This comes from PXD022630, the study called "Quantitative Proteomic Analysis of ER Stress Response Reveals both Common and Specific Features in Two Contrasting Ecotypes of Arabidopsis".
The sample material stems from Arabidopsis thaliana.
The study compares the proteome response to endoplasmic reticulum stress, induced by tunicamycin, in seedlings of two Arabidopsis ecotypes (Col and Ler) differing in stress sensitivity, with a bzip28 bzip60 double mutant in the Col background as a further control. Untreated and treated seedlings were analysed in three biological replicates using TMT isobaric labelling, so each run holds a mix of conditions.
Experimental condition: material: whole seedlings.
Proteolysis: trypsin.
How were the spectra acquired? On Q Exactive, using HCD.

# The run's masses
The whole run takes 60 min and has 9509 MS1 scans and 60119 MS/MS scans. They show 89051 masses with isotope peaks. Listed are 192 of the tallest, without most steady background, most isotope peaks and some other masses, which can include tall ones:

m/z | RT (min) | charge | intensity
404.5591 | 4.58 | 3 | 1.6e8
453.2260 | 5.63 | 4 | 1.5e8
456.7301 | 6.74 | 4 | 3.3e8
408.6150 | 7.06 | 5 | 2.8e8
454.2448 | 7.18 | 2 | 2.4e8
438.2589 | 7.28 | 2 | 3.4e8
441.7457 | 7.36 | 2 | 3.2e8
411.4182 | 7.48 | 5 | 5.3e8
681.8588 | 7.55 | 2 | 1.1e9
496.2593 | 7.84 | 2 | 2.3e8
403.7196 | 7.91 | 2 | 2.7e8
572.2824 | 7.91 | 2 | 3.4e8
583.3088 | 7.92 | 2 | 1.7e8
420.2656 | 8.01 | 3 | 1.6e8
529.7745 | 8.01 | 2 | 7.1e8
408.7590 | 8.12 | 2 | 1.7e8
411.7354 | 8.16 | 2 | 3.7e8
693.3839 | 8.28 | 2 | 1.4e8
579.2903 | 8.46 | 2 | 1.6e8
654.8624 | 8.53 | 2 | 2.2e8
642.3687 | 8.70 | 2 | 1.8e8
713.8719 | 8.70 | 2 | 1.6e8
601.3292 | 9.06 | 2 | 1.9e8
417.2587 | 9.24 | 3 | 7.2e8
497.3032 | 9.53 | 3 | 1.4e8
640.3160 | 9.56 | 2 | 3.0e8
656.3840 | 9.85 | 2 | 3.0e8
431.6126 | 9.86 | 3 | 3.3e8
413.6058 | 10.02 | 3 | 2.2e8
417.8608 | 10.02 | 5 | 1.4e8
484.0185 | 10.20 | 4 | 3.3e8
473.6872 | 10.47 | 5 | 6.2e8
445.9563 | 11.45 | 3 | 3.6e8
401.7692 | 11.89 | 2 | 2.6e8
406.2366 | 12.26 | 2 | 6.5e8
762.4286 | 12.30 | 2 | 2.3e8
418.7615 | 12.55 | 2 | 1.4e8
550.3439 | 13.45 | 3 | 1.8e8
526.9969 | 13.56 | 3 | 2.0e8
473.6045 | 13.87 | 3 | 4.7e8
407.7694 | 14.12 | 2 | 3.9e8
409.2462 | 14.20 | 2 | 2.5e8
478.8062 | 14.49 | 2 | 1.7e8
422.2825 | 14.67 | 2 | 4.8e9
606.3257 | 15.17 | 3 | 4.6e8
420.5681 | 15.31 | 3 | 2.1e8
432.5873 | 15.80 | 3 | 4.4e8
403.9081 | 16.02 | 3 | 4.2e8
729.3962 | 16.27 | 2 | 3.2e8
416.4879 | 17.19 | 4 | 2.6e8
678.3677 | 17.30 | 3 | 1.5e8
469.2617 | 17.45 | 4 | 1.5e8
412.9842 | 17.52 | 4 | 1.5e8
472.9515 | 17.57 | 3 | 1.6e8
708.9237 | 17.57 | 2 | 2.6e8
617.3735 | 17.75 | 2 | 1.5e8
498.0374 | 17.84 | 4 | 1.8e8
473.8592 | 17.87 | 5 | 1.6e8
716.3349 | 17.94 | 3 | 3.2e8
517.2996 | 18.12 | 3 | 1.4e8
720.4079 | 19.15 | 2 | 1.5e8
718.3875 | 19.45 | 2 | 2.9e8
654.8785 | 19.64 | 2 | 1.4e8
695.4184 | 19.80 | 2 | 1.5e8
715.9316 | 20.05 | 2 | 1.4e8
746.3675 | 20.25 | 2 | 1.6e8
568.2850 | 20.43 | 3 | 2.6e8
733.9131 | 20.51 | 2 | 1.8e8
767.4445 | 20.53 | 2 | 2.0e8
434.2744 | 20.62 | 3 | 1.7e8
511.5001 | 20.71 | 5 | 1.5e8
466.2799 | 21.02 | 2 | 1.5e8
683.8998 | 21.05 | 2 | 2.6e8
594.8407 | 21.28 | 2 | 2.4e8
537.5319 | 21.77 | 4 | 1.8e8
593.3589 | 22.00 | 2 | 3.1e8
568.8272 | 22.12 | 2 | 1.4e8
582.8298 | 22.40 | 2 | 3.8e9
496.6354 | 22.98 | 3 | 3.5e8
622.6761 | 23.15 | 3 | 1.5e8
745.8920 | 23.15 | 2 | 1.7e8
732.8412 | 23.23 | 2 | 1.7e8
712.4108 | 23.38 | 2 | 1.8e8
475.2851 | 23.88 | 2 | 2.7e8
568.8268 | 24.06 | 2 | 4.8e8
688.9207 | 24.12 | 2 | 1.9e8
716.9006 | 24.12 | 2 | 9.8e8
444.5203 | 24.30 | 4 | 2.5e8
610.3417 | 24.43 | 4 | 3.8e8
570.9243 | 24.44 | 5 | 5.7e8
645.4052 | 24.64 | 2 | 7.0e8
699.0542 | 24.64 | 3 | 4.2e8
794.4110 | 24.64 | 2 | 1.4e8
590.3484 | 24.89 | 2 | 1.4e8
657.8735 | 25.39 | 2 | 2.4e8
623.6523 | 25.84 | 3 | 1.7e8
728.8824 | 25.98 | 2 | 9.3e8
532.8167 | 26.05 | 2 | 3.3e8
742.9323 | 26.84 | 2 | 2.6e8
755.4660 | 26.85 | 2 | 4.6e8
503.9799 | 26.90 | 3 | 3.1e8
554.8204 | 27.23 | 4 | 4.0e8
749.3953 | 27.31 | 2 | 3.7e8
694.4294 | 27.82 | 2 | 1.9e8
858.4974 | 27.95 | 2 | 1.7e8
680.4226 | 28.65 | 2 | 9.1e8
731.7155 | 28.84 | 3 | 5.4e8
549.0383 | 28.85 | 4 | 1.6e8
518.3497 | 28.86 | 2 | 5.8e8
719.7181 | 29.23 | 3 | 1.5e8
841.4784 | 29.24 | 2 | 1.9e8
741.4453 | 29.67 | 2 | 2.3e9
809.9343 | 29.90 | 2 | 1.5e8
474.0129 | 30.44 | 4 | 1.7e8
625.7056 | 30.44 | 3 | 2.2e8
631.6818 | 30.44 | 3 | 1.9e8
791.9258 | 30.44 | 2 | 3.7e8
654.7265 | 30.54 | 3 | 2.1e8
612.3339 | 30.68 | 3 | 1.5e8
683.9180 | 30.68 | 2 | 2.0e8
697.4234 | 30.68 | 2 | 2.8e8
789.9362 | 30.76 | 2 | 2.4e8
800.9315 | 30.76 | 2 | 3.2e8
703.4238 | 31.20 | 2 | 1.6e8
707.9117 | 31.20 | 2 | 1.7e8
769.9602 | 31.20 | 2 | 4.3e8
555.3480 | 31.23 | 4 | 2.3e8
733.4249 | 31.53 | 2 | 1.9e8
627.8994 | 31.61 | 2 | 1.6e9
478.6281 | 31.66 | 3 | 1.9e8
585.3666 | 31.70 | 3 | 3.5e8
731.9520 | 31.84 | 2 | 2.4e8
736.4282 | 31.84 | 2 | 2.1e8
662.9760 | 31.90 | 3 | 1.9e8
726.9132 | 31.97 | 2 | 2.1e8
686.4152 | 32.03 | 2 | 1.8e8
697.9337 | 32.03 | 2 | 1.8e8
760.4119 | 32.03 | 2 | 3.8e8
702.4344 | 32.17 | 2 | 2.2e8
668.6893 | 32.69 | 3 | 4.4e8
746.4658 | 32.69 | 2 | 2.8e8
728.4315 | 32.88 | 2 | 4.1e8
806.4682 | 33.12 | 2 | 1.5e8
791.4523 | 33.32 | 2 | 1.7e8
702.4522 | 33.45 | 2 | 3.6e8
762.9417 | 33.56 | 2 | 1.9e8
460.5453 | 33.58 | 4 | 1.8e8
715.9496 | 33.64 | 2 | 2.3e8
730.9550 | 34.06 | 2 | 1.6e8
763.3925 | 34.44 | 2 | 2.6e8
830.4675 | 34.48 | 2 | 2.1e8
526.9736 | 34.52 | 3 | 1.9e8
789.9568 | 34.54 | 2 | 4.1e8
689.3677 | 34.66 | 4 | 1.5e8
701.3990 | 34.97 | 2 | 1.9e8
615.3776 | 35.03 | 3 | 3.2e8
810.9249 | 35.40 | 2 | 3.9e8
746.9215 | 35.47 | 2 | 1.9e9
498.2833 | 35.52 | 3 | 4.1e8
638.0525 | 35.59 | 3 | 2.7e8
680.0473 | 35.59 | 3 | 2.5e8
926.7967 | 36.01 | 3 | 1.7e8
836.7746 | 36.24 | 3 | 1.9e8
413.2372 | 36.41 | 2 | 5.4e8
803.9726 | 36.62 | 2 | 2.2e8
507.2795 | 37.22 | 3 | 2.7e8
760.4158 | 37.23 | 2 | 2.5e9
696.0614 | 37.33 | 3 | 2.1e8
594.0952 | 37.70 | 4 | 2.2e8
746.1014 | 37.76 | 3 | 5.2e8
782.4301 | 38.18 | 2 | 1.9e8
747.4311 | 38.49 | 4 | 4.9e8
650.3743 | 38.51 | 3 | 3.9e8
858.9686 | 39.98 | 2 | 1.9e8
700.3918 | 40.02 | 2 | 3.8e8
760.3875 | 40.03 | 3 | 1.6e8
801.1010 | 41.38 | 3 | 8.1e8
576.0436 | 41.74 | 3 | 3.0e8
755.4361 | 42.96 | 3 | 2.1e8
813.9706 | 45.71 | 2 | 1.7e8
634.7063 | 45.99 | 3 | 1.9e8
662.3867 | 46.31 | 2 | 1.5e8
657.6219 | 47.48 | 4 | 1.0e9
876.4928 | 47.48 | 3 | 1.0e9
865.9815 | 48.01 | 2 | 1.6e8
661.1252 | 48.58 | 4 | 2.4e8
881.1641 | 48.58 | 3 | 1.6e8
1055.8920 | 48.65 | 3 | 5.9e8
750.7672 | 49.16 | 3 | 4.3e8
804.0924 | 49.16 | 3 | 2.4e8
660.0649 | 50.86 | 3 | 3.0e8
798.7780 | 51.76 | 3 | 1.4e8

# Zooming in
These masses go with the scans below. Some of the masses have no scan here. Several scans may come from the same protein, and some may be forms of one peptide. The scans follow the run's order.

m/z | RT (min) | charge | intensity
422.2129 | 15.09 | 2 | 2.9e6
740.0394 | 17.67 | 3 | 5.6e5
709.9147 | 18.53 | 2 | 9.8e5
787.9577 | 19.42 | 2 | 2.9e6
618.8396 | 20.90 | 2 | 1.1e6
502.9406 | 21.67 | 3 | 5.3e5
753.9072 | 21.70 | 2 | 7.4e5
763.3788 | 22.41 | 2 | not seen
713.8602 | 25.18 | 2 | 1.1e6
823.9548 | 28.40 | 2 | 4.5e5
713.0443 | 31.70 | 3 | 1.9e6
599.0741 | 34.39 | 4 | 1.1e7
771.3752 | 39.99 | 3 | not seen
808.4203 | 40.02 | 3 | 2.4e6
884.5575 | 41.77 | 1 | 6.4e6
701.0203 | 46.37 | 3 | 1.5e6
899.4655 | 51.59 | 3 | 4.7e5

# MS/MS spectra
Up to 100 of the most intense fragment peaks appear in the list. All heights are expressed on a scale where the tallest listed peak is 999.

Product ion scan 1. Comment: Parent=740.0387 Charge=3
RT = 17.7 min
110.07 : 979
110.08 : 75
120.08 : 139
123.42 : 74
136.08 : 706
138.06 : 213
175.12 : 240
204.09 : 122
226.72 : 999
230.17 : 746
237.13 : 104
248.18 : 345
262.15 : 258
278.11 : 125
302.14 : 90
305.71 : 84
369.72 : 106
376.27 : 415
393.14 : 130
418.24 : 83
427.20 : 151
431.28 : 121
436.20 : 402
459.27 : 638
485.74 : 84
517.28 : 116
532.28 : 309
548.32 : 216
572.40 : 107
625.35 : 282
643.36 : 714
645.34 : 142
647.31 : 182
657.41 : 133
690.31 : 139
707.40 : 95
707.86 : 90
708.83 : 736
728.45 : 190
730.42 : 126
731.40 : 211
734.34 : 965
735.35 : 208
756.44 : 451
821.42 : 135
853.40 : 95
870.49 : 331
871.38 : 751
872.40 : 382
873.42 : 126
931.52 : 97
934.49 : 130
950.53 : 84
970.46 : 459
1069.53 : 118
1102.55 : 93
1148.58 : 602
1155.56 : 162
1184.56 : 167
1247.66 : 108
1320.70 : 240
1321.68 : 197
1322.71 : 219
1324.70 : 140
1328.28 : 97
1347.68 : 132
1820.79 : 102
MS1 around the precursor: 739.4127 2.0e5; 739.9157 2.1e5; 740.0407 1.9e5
Fragment matches:
110.07: immonium H
136.08: immonium Y
175.12: y1
230.17: cleaved tag
237.13: internal VH
262.15: y2
278.11: internal NY
302.14: y3-17
393.14: internal NYD
418.24: y4
427.20: y8-18^2+
431.28: a3
436.20: y8^2+
459.27: b3
485.74: y9^2+
532.28: y5
625.35: b5-18
643.36: b5
647.31: y6
690.31: internal PSLNYD
728.45: a6
734.34: y7
735.35: y7 iso1
756.44: b6
853.40: y8-18
870.49: b7
871.38: y8
872.40: y8 iso1
970.46: y9
1069.53: y10
1148.58: b9
1184.56: y11
1247.66: b10
Assignment: [TMT6plex]-AGTPSLNYDVVHSDNVGSR via the M+1 peak (confident, 99%)

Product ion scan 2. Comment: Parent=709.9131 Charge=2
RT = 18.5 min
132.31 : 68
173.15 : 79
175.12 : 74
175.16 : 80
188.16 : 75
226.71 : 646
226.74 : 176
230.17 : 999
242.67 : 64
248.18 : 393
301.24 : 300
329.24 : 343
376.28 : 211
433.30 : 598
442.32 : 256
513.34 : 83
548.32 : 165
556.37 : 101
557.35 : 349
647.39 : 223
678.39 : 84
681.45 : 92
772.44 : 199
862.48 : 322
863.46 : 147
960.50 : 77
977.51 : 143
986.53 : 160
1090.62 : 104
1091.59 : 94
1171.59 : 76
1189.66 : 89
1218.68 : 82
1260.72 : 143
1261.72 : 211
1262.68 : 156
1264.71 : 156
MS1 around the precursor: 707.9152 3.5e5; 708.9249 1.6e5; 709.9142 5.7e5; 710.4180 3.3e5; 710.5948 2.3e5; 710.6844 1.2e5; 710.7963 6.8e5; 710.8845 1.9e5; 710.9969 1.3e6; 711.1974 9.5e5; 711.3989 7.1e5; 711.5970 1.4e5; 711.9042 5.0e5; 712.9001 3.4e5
Fragment matches:
230.17: cleaved tag
301.24: a1
329.24: b1
376.28: y1
433.30: y2
442.32: b2
548.32: y3
556.37: b3
647.39: y4
772.44: b5
863.46: y6
960.50: y7-17
977.51: y7
986.53: b7
1090.62: y8
Assignment: [TMT6plex]-VLNTN[Deamidated]VDGK[TMT6plex] (tentative, 60%); else [TMT6plex]-VLN[Deamidated]TNVDGK[TMT6plex] (tentative, 40%)
These differ only in where the modification sits.

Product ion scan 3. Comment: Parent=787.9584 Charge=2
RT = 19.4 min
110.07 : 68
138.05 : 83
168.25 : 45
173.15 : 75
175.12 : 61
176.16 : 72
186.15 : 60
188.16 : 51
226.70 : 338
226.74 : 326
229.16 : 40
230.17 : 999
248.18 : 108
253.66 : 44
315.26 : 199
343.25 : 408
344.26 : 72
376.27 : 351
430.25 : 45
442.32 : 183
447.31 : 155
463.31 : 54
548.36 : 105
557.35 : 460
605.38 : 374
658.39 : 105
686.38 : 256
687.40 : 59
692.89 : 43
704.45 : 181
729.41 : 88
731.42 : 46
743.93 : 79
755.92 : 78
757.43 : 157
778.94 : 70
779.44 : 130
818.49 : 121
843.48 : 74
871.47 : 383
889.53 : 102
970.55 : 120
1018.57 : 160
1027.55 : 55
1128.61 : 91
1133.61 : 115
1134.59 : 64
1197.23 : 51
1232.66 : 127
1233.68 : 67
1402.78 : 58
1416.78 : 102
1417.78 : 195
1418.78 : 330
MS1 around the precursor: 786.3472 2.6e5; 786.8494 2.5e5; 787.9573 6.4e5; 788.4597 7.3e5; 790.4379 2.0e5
Fragment matches:
230.17: cleaved tag
315.26: a1
343.25: b1
344.26: b1 iso1
376.27: y1
442.32: b2
447.31: y2
548.36: y3
557.35: b3
605.38: y4
704.45: y5
757.43: b5
779.44: prec-17^2+
818.49: y6
843.48: a6
871.47: b6
889.53: y7
1018.57: y8
1128.61: b9
1133.61: y9
1232.66: y10
1233.68: y10 iso1
Assignment: [TMT6plex]-LVDEANVGTAK[TMT6plex] (confident, 99%)

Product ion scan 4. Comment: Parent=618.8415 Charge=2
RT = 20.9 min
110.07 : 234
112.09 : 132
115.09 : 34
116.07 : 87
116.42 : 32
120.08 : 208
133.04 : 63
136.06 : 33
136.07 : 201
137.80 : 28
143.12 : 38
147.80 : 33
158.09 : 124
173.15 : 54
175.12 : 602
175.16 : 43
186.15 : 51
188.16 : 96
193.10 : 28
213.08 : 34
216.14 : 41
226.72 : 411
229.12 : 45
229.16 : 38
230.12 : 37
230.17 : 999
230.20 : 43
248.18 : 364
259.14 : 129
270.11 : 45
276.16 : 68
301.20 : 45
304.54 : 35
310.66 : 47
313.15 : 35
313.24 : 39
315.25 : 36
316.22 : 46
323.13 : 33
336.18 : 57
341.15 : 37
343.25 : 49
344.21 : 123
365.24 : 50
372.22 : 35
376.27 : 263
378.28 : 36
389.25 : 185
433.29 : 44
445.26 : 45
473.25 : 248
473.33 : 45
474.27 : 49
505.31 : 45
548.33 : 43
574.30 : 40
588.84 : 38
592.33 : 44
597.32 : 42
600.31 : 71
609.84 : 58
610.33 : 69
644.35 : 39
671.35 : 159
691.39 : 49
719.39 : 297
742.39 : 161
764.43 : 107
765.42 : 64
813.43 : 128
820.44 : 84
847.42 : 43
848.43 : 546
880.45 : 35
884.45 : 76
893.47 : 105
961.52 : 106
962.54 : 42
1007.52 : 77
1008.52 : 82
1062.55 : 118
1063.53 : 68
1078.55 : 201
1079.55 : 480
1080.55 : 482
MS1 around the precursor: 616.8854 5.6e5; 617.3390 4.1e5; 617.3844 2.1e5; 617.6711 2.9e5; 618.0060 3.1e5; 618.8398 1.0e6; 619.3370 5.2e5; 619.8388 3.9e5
Fragment matches:
112.09: immonium R-17
120.08: immonium F
158.09: y1-17
175.12: y1
230.17: cleaved tag
259.14: y2-17
276.16: y2
316.22: a1
344.21: b1
372.22: y3-17
389.25: y3
445.26: a2
473.25: b2
592.33: a3
609.84: prec-18^2+
610.33: prec-17^2+
691.39: a4
719.39: b4
764.43: y6
820.44: a5
848.43: b5
893.47: y7
961.52: b6
962.54: b6 iso1
1062.55: b7
Assignment: [TMT6plex]-NEFVELTR (confident, 99%)

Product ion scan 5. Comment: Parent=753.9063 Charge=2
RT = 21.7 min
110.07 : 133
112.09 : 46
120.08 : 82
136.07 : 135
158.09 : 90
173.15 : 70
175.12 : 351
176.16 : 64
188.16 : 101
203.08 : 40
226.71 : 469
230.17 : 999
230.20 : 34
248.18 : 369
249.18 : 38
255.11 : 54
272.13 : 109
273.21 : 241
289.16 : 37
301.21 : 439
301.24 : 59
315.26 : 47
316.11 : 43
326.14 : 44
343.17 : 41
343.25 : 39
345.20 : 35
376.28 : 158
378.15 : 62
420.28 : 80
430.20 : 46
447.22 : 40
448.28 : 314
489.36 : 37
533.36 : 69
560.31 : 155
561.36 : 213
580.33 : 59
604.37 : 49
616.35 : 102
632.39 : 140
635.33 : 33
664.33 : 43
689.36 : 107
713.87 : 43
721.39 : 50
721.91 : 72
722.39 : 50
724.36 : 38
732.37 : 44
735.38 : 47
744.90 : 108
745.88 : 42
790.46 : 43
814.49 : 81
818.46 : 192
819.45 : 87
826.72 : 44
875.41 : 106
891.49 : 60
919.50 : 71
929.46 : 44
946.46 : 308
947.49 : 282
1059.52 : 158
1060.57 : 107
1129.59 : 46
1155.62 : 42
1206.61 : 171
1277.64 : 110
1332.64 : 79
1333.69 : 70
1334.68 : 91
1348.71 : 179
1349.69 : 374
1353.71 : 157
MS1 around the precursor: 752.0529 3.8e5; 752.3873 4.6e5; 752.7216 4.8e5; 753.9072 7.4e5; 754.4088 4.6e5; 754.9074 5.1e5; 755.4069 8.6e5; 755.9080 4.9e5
Fragment matches:
112.09: immonium R-17
120.08: immonium F
158.09: y1-17
175.12: y1
230.17: cleaved tag
272.13: y2-17
273.21: a1
289.16: y2
301.21: b1
316.11: internal GEE
343.17: y3-17
420.28: a2
430.20: y4-17
447.22: y4
448.28: b2
533.36: a3
560.31: y5
561.36: b3
632.39: b4
689.36: y6
744.90: prec-18^2+
790.46: a6
818.46: b6
819.45: b6 iso1
875.41: y8
919.50: a7
946.46: y9
947.49: b7
1059.52: y10
1060.57: b8
1129.59: b9-18
1206.61: y11
Assignment: [TMT6plex]-AFIAGEEISANR (confident, 99%)

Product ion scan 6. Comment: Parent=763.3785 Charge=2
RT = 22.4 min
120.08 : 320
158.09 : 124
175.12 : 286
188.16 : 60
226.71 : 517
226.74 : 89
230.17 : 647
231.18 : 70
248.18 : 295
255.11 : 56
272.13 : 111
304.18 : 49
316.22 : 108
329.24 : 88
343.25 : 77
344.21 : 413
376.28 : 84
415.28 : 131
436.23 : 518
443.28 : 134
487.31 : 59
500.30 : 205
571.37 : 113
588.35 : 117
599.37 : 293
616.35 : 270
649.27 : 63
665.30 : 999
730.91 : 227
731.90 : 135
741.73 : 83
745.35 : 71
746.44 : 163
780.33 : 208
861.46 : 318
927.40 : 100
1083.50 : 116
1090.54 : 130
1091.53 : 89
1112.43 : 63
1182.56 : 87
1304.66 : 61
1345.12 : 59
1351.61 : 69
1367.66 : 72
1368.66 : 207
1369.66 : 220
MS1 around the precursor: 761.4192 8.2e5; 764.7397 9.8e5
Fragment matches:
120.08: immonium F
158.09: y1-17
175.12: y1
230.17: cleaved tag
231.18: cleaved tag iso1
272.13: y2-17
316.22: a1
344.21: b1
415.28: a2
436.23: y3
443.28: b2
500.30: b3
571.37: a4
599.37: b4
665.30: y6
746.44: b5
780.33: y7
861.46: b6
927.40: y8
1083.50: y10
1090.54: b9
1091.53: b9 iso1
1182.56: y11
1351.61: b11
Assignment: [TMT6plex]-NVGVFN[Deamidated]GGDFNR (confident, 99%)

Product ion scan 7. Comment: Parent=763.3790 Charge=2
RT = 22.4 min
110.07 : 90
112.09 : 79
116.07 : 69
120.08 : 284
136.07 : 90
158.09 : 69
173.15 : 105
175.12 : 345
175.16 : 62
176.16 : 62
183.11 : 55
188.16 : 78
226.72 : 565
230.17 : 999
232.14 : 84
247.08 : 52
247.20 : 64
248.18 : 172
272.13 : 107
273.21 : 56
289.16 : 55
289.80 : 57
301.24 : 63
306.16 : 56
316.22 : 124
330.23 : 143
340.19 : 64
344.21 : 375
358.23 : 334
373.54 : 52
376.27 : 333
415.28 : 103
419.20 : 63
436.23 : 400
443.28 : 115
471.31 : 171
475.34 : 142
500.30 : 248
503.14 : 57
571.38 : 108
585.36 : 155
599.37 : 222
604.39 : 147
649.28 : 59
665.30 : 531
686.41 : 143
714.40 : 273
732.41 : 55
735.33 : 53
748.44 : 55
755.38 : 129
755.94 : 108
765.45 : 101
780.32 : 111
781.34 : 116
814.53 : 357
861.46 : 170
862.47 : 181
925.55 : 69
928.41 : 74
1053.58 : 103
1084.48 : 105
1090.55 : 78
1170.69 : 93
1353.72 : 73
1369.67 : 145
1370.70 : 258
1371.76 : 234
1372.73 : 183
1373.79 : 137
Same precursor as scan 6 and at about the same time. The peaks in common include that scan's b3, b4, b6, b9, y1, y3, y6 and y7.
Fragment matches:
112.09: immonium R-17
120.08: immonium F
158.09: y1-17
175.12: y1
230.17: cleaved tag
272.13: y2-17
289.16: y2
316.22: a1
344.21: b1
415.28: a2
419.20: y3-17
436.23: y3
443.28: b2
500.30: b3
571.38: a4
599.37: b4
665.30: y6
780.32: y7
861.46: b6
862.47: b6 iso1
1090.55: b9
Assignment: [TMT6plex]-NVGVFN[Deamidated]GGDFNR (confident, 99%)

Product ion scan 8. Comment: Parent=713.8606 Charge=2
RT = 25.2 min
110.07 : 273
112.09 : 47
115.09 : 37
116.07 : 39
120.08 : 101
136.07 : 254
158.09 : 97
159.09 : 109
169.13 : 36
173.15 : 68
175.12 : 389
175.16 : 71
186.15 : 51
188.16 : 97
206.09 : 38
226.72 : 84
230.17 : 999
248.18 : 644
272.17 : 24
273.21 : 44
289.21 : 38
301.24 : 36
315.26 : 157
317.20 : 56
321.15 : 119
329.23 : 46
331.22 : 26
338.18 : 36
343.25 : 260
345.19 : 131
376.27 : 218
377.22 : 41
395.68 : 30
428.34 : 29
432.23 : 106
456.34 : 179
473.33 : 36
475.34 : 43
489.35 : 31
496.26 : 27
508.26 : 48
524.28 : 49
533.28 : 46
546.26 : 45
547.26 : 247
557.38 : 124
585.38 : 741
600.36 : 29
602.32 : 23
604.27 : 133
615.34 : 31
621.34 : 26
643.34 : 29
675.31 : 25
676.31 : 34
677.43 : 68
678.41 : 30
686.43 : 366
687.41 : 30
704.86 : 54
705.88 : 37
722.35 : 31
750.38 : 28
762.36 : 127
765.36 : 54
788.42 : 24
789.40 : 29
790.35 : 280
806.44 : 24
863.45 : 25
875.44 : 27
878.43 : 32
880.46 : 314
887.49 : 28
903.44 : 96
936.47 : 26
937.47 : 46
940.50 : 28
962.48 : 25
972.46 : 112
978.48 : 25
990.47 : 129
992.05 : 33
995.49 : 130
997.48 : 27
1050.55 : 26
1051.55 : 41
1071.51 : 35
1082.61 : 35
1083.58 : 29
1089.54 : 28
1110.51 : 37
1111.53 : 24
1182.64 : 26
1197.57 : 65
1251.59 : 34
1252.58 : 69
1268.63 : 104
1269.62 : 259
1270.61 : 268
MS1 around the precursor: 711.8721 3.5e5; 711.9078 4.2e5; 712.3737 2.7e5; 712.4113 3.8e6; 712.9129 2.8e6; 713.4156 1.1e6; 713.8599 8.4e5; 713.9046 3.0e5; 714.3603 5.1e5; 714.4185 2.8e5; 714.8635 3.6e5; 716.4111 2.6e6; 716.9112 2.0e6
Fragment matches:
112.09: immonium R-17
136.07: immonium Y
158.09: y1-17
159.09: immonium W
175.12: y1
230.17: cleaved tag
289.21: a1
317.20: b1
321.15: y2-17
338.18: y2
432.23: b2
524.28: y4
547.26: b3
604.27: b4
704.86: prec-18^2+
762.36: a5
790.35: b5
863.45: y7-17
875.44: a6
880.46: y7
903.44: b6
962.48: a7
972.46: b7-18
978.48: y8-17
990.47: b7
995.49: y8
1071.51: b8-18
1089.54: b8
1110.51: y9
1111.53: y9 iso1
1252.58: b9
Assignment: [TMT6plex]-SDDGWISVYR (confident, 99%)

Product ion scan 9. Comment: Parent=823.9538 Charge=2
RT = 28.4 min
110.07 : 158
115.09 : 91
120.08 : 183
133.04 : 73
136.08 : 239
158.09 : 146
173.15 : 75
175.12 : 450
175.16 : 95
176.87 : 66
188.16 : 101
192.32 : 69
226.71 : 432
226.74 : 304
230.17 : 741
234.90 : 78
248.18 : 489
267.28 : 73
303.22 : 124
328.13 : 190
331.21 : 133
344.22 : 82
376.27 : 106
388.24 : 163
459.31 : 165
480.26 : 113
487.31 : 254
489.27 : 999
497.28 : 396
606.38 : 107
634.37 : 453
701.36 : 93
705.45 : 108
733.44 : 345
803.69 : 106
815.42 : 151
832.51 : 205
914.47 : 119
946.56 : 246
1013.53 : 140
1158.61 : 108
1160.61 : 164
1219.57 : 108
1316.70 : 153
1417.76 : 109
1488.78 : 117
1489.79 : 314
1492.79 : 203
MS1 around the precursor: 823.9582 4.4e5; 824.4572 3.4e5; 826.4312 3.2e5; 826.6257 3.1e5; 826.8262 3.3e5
Fragment matches:
120.08: immonium F
158.09: y1-17
175.12: y1
230.17: cleaved tag
303.22: a1
331.21: b1
388.24: b2
459.31: a3
487.31: b3
489.27: y5
606.38: a4
634.37: b4
701.36: y7
705.45: a5
733.44: b5
832.51: b6
914.47: y9
946.56: b7
1013.53: y10
1158.61: b9
1160.61: y11
1316.70: y13
Assignment: [TMT6plex]-TGVFVVNPDGSGLR (confident, 99%)

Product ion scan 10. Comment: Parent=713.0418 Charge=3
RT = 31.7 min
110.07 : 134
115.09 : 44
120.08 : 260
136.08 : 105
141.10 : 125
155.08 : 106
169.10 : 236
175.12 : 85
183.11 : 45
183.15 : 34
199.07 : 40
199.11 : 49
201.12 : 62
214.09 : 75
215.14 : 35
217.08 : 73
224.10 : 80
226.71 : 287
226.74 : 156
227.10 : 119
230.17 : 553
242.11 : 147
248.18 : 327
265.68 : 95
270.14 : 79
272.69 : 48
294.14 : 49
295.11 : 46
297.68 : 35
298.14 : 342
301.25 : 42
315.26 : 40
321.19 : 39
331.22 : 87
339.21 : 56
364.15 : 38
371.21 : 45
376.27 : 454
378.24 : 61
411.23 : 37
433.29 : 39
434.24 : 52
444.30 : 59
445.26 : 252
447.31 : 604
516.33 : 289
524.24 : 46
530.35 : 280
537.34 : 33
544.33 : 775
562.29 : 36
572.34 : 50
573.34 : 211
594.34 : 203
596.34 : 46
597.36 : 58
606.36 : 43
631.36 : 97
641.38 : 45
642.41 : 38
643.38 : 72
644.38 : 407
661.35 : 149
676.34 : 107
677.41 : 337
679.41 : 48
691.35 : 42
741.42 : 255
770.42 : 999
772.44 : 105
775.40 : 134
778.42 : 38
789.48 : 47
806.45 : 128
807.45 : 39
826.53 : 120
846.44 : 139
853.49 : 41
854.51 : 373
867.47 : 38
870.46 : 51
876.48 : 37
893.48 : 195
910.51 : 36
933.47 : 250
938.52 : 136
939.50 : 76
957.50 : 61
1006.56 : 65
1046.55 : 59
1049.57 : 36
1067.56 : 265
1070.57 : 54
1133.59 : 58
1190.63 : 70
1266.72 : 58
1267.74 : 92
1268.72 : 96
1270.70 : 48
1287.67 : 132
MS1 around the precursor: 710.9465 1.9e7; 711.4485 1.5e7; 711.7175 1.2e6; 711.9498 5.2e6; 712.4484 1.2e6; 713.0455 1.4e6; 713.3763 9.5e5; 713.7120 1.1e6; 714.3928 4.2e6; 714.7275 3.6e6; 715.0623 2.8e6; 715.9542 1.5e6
Fragment matches:
120.08: immonium F
230.17: cleaved tag
265.68: y3-64^2+
297.68: y3^2+
298.14: internal EPA
331.22: b1
339.21: y4-64^2+
364.15: internal SEF
371.21: y4^2+
376.27: y1
411.23: internal PAEL
445.26: b2
447.31: y2
516.33: a3
524.24: internal PEPAE
530.35: y3-64
544.33: b3
594.34: y3
641.38: b4
677.41: y4-64
741.42: y4
770.42: b5
806.45: y5-64
807.45: y5-64 iso1
867.47: b6
870.46: y5
893.48: y6-64
910.51: a7
938.52: b7
939.50: y6-18
957.50: y6
1067.56: b8
1070.57: y7
Assignment: [TMT6plex]-TNVPEPAELSEFM[Oxidation]AK[TMT6plex] (confident, 99%)

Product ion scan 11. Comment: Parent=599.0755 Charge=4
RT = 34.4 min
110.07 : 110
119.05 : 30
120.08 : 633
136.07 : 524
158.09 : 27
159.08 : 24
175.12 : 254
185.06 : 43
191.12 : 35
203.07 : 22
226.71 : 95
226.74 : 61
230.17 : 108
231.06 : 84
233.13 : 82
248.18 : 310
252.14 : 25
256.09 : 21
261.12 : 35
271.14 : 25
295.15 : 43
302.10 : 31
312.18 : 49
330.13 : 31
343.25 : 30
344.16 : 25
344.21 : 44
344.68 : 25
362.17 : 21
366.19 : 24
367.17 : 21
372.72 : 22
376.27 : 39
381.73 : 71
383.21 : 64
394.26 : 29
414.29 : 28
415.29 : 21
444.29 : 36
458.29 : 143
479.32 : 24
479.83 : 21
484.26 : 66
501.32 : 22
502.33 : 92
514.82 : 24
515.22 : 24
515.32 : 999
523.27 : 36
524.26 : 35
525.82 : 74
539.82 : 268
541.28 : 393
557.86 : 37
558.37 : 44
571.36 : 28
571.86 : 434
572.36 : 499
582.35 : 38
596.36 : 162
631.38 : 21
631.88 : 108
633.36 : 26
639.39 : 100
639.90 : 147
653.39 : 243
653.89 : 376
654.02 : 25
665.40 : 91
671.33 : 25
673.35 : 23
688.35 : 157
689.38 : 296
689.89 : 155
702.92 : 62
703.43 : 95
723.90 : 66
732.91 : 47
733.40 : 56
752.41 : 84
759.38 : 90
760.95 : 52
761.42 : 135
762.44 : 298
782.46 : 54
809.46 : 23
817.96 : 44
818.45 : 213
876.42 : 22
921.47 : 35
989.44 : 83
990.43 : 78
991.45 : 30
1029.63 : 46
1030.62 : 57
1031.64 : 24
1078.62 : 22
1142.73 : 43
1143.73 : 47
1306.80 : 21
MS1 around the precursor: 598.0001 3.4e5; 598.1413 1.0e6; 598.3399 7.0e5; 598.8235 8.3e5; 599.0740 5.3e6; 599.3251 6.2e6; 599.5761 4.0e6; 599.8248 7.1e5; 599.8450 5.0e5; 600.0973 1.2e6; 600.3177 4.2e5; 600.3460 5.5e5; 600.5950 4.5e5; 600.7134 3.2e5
Fragment matches: no ion series assigned
Assignment: unassigned

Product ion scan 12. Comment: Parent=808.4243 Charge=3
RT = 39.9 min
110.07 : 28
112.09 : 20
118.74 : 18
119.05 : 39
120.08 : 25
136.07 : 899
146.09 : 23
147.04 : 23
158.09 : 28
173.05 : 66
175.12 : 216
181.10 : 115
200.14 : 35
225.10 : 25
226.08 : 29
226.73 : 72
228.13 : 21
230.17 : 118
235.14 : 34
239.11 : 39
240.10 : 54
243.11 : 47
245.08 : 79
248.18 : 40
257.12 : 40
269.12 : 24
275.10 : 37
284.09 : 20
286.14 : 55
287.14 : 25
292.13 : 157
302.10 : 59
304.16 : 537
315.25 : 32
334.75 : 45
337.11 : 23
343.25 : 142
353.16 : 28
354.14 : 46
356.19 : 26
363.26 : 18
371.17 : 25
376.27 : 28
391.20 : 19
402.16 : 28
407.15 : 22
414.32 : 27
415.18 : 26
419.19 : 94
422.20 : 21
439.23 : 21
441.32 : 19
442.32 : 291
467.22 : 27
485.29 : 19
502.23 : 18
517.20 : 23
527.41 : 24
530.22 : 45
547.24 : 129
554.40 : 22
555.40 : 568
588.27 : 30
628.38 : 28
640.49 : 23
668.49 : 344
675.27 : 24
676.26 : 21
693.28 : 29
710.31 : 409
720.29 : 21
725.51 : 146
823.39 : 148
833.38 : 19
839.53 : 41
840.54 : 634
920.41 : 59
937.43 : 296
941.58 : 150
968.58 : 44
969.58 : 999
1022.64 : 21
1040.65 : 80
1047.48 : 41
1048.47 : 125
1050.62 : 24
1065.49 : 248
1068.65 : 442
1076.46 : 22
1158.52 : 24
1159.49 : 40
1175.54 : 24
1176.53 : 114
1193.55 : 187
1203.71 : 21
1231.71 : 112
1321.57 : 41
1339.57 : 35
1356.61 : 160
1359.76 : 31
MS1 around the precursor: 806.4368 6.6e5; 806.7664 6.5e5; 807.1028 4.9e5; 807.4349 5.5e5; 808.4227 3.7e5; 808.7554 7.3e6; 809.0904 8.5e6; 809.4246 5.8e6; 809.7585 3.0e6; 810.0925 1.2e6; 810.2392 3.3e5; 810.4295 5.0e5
Fragment matches: no ion series assigned
Assignment: unassigned

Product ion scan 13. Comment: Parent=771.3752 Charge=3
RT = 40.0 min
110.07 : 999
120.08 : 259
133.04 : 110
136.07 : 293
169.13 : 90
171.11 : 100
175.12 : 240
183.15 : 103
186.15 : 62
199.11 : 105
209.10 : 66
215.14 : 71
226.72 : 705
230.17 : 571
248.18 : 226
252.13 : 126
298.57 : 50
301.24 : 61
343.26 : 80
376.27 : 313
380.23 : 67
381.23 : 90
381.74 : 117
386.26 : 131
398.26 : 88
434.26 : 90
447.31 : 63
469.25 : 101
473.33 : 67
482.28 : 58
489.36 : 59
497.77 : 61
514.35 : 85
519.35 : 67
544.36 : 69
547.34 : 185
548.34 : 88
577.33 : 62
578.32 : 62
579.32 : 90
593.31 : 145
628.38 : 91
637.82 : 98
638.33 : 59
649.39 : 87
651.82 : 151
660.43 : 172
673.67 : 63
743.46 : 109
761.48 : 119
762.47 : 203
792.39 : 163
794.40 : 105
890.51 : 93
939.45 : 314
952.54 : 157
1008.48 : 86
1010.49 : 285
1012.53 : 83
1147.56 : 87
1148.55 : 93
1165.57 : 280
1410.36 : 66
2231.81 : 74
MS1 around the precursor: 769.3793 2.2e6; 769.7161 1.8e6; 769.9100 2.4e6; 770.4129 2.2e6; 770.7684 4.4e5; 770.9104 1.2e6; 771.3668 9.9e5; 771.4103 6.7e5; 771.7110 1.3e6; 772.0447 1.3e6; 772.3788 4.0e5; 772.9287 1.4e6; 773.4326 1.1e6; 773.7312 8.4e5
Fragment matches:
110.07: immonium H
120.08: immonium F
133.04: immonium C(cam)
175.12: y1
230.17: cleaved tag
434.26: b2
519.35: a3
547.34: b3
548.34: b3 iso1
651.82: b9^2+
660.43: b4
743.46: b5-18
761.48: b5
792.39: y6
890.51: b6
939.45: y7
1010.49: y8
1147.56: y9
1148.55: y9 iso1
1165.57: b8
Assignment: [TMT6plex]-FGLLTEC[Carbamidomethyl]DHAFC[Carbamidomethyl]IAC[Carbamidomethyl]IR (confident, 99%)

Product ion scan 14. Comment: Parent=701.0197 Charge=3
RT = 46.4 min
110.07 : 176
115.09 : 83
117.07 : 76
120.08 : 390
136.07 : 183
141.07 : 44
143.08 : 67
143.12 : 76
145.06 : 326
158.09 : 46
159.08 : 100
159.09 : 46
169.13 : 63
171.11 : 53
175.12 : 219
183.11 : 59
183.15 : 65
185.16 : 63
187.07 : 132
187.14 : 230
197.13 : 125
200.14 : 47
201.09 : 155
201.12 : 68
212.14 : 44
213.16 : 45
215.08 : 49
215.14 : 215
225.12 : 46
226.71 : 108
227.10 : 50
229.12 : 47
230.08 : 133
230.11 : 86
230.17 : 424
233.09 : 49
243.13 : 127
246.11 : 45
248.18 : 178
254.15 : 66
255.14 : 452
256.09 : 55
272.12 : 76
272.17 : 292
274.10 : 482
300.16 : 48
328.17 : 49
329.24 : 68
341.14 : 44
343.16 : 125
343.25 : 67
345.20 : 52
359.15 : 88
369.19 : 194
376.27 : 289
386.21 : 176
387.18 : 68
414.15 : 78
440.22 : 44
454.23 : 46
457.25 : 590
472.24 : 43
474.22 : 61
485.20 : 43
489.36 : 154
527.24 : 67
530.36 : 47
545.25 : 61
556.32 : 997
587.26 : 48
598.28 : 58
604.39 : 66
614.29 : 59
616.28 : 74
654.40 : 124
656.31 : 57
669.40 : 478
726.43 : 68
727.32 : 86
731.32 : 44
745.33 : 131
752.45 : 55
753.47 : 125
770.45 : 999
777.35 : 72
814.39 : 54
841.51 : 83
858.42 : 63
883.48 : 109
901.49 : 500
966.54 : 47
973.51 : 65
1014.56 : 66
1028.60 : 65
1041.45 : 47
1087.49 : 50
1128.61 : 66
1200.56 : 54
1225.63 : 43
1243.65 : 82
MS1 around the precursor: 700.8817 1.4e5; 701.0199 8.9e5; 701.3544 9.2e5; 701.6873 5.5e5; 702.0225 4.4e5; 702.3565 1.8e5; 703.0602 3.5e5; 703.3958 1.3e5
Fragment matches:
115.09: internal AA-28
117.07: a2
141.07: internal SA-18
143.08: internal AA
143.12: internal VA-28
145.06: b2
158.09: y1-17
159.08: internal SA
171.11: internal VA
175.12: y1
183.11: internal LS-18
185.16: internal IV-28
187.07: internal GE
187.14: internal TI-28
197.13: internal TI-18
201.09: internal AE
201.12: internal LS
213.16: internal IV
215.08: internal MT-18
215.14: internal TI
225.12: internal EL-18
229.12: internal ID
230.08: internal DN
230.11: internal SAA
233.09: internal MT
243.13: internal EL
246.11: a3
255.14: y2-17
256.09: b3-18
272.12: internal AAE
272.17: y2
274.10: b3
300.16: internal GEL
343.16: internal IDN
359.15: internal SAAE
386.21: y3
387.18: b4
440.22: y4-17
457.25: y4
474.22: b5
527.24: b6-18
545.25: b6
556.32: y5
598.28: b7-18
616.28: b7
669.40: y6
727.32: b8-18
745.33: b8
770.45: y7
858.42: b9
883.48: y8-18
901.49: y8
1014.56: y9
1087.49: b11
1128.61: y10
1200.56: b12
1225.63: y11-18
1243.65: y11
Assignment: SGELSAAEIDNLMTIVANPR (confident, 99%)

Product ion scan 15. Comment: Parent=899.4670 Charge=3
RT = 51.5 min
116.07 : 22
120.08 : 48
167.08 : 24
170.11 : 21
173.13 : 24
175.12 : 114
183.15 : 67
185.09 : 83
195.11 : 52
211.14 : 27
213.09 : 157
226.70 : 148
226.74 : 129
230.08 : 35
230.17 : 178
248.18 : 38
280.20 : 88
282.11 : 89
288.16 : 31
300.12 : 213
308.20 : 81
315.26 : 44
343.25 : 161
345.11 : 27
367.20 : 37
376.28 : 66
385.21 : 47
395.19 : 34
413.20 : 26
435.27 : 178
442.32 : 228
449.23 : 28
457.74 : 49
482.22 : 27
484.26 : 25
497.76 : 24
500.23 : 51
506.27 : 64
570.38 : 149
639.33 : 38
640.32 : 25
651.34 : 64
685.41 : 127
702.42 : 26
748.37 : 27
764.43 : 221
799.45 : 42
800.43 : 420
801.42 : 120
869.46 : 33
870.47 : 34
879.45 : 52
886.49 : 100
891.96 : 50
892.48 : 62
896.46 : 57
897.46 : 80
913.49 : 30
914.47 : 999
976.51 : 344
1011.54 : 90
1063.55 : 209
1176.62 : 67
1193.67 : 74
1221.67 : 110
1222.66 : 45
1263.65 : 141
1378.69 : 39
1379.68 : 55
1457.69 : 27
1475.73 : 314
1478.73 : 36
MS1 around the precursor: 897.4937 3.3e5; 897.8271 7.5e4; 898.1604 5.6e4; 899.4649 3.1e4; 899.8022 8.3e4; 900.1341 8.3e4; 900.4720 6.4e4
Fragment matches:
120.08: immonium F
167.08: internal SP-18
175.12: y1
183.15: internal PI-28
185.09: internal SP
195.11: internal PP
211.14: internal PI
213.09: internal PD
230.08: internal DN
230.17: cleaved tag
282.11: internal PDS-18
288.16: internal SLS
300.12: internal PDS
308.20: internal PPI
315.26: a1
343.25: b1
345.11: internal DDN
385.21: internal SLSP
413.20: internal IPDS
435.27: y3
442.32: b2
500.23: internal PDSLS
570.38: b3
651.34: y5
685.41: b4
764.43: y6
800.43: b5
801.42: b5 iso1
879.45: y7
886.49: a6
891.96: y16^2+
896.46: b6-18
897.46: b6-17
914.47: b6
976.51: y8
1011.54: b7
1063.55: y9
1176.62: y10
1193.67: a9
1221.67: b9
1222.66: b9 iso1
1263.65: y11
1378.69: y12
1379.68: y12 iso1
1475.73: y13
Assignment: [TMT6plex]-IVQDDNPPIPDSLSPDITDFLR (confident, 99%)

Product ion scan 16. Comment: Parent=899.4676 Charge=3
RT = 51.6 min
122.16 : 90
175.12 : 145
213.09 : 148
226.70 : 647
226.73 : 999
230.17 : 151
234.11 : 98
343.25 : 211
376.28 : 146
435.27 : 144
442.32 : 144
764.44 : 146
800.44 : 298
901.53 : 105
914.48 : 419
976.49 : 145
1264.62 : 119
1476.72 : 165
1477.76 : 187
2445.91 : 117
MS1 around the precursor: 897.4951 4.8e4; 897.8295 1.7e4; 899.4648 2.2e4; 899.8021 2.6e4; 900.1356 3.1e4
Same precursor as scan 15 and at about the same time. Recurring here: that scan's b1, b2, b5, b6, y1, y3, y6 and y8.
Fragment matches:
175.12: y1
230.17: cleaved tag
343.25: b1
435.27: y3
442.32: b2
764.44: y6
800.44: b5
914.48: b6
976.49: y8
Assignment: [TMT6plex]-IVQDDNPPIPDSLSPDITDFLR (fairly confident, 90%)

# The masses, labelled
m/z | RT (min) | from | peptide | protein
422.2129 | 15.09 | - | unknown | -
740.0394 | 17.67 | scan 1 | [TMT6plex]-AGTPSLNYDVVHSDNVGSR via the M+1 peak | hypothetical protein (A0A178WNC1)
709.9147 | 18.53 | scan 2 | [TMT6plex]-VLNTN[Deamidated]VDGK[TMT6plex] (site uncertain) | RPS18A
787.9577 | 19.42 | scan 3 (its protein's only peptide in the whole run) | [TMT6plex]-LVDEANVGTAK[TMT6plex] | arogenate dehydratase (A0A7G2ECX8) (rests on one peptide)
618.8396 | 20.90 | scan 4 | [TMT6plex]-NEFVELTR | hypothetical protein (A0A178WNC1)
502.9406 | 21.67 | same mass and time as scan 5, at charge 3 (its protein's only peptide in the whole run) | [TMT6plex]-AFIAGEEISANR | CRK29 (rests on one peptide)
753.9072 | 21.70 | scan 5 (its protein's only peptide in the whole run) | [TMT6plex]-AFIAGEEISANR | CRK29 (rests on one peptide)
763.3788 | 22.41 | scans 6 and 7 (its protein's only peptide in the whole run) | [TMT6plex]-NVGVFN[Deamidated]GGDFNR | RPT2 (rests on one peptide)
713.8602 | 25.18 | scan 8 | [TMT6plex]-SDDGWISVYR | hypothetical protein (A0A178WNC1)
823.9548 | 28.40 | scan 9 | [TMT6plex]-TGVFVVNPDGSGLR | hypothetical protein (A0A178WNC1)
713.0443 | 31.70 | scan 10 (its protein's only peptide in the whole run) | [TMT6plex]-TNVPEPAELSEFM[Oxidation]AK[TMT6plex] | BCCP2 (rests on one peptide)
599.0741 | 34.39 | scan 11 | unknown | -
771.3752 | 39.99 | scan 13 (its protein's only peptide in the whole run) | [TMT6plex]-FGLLTEC[Carbamidomethyl]DHAFC[Carbamidomethyl]IAC[Carbamidomethyl]IR | At3g63550 (rests on one peptide)
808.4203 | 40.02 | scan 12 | unknown | -
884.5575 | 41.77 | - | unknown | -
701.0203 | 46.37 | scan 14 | SGELSAAEIDNLMTIVANPR | a variant or close relative of RPS18A
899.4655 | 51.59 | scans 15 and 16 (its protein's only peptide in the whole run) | [TMT6plex]-IVQDDNPPIPDSLSPDITDFLR | M3KE1 (rests on one peptide)

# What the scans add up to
- Scans 1, 4, 8 and 9: 4 peptides of hypothetical protein (At1g21670, A0A178WNC1). These scans cover residues 109-127, 267-276, 337-344 and 418-431 of its 703 residues.
- Scans 2 and 14: 2 peptides of Small ribosomal subunit protein uS13z/uS13y/uS13x (RPS18A, P34788) or of its close relatives.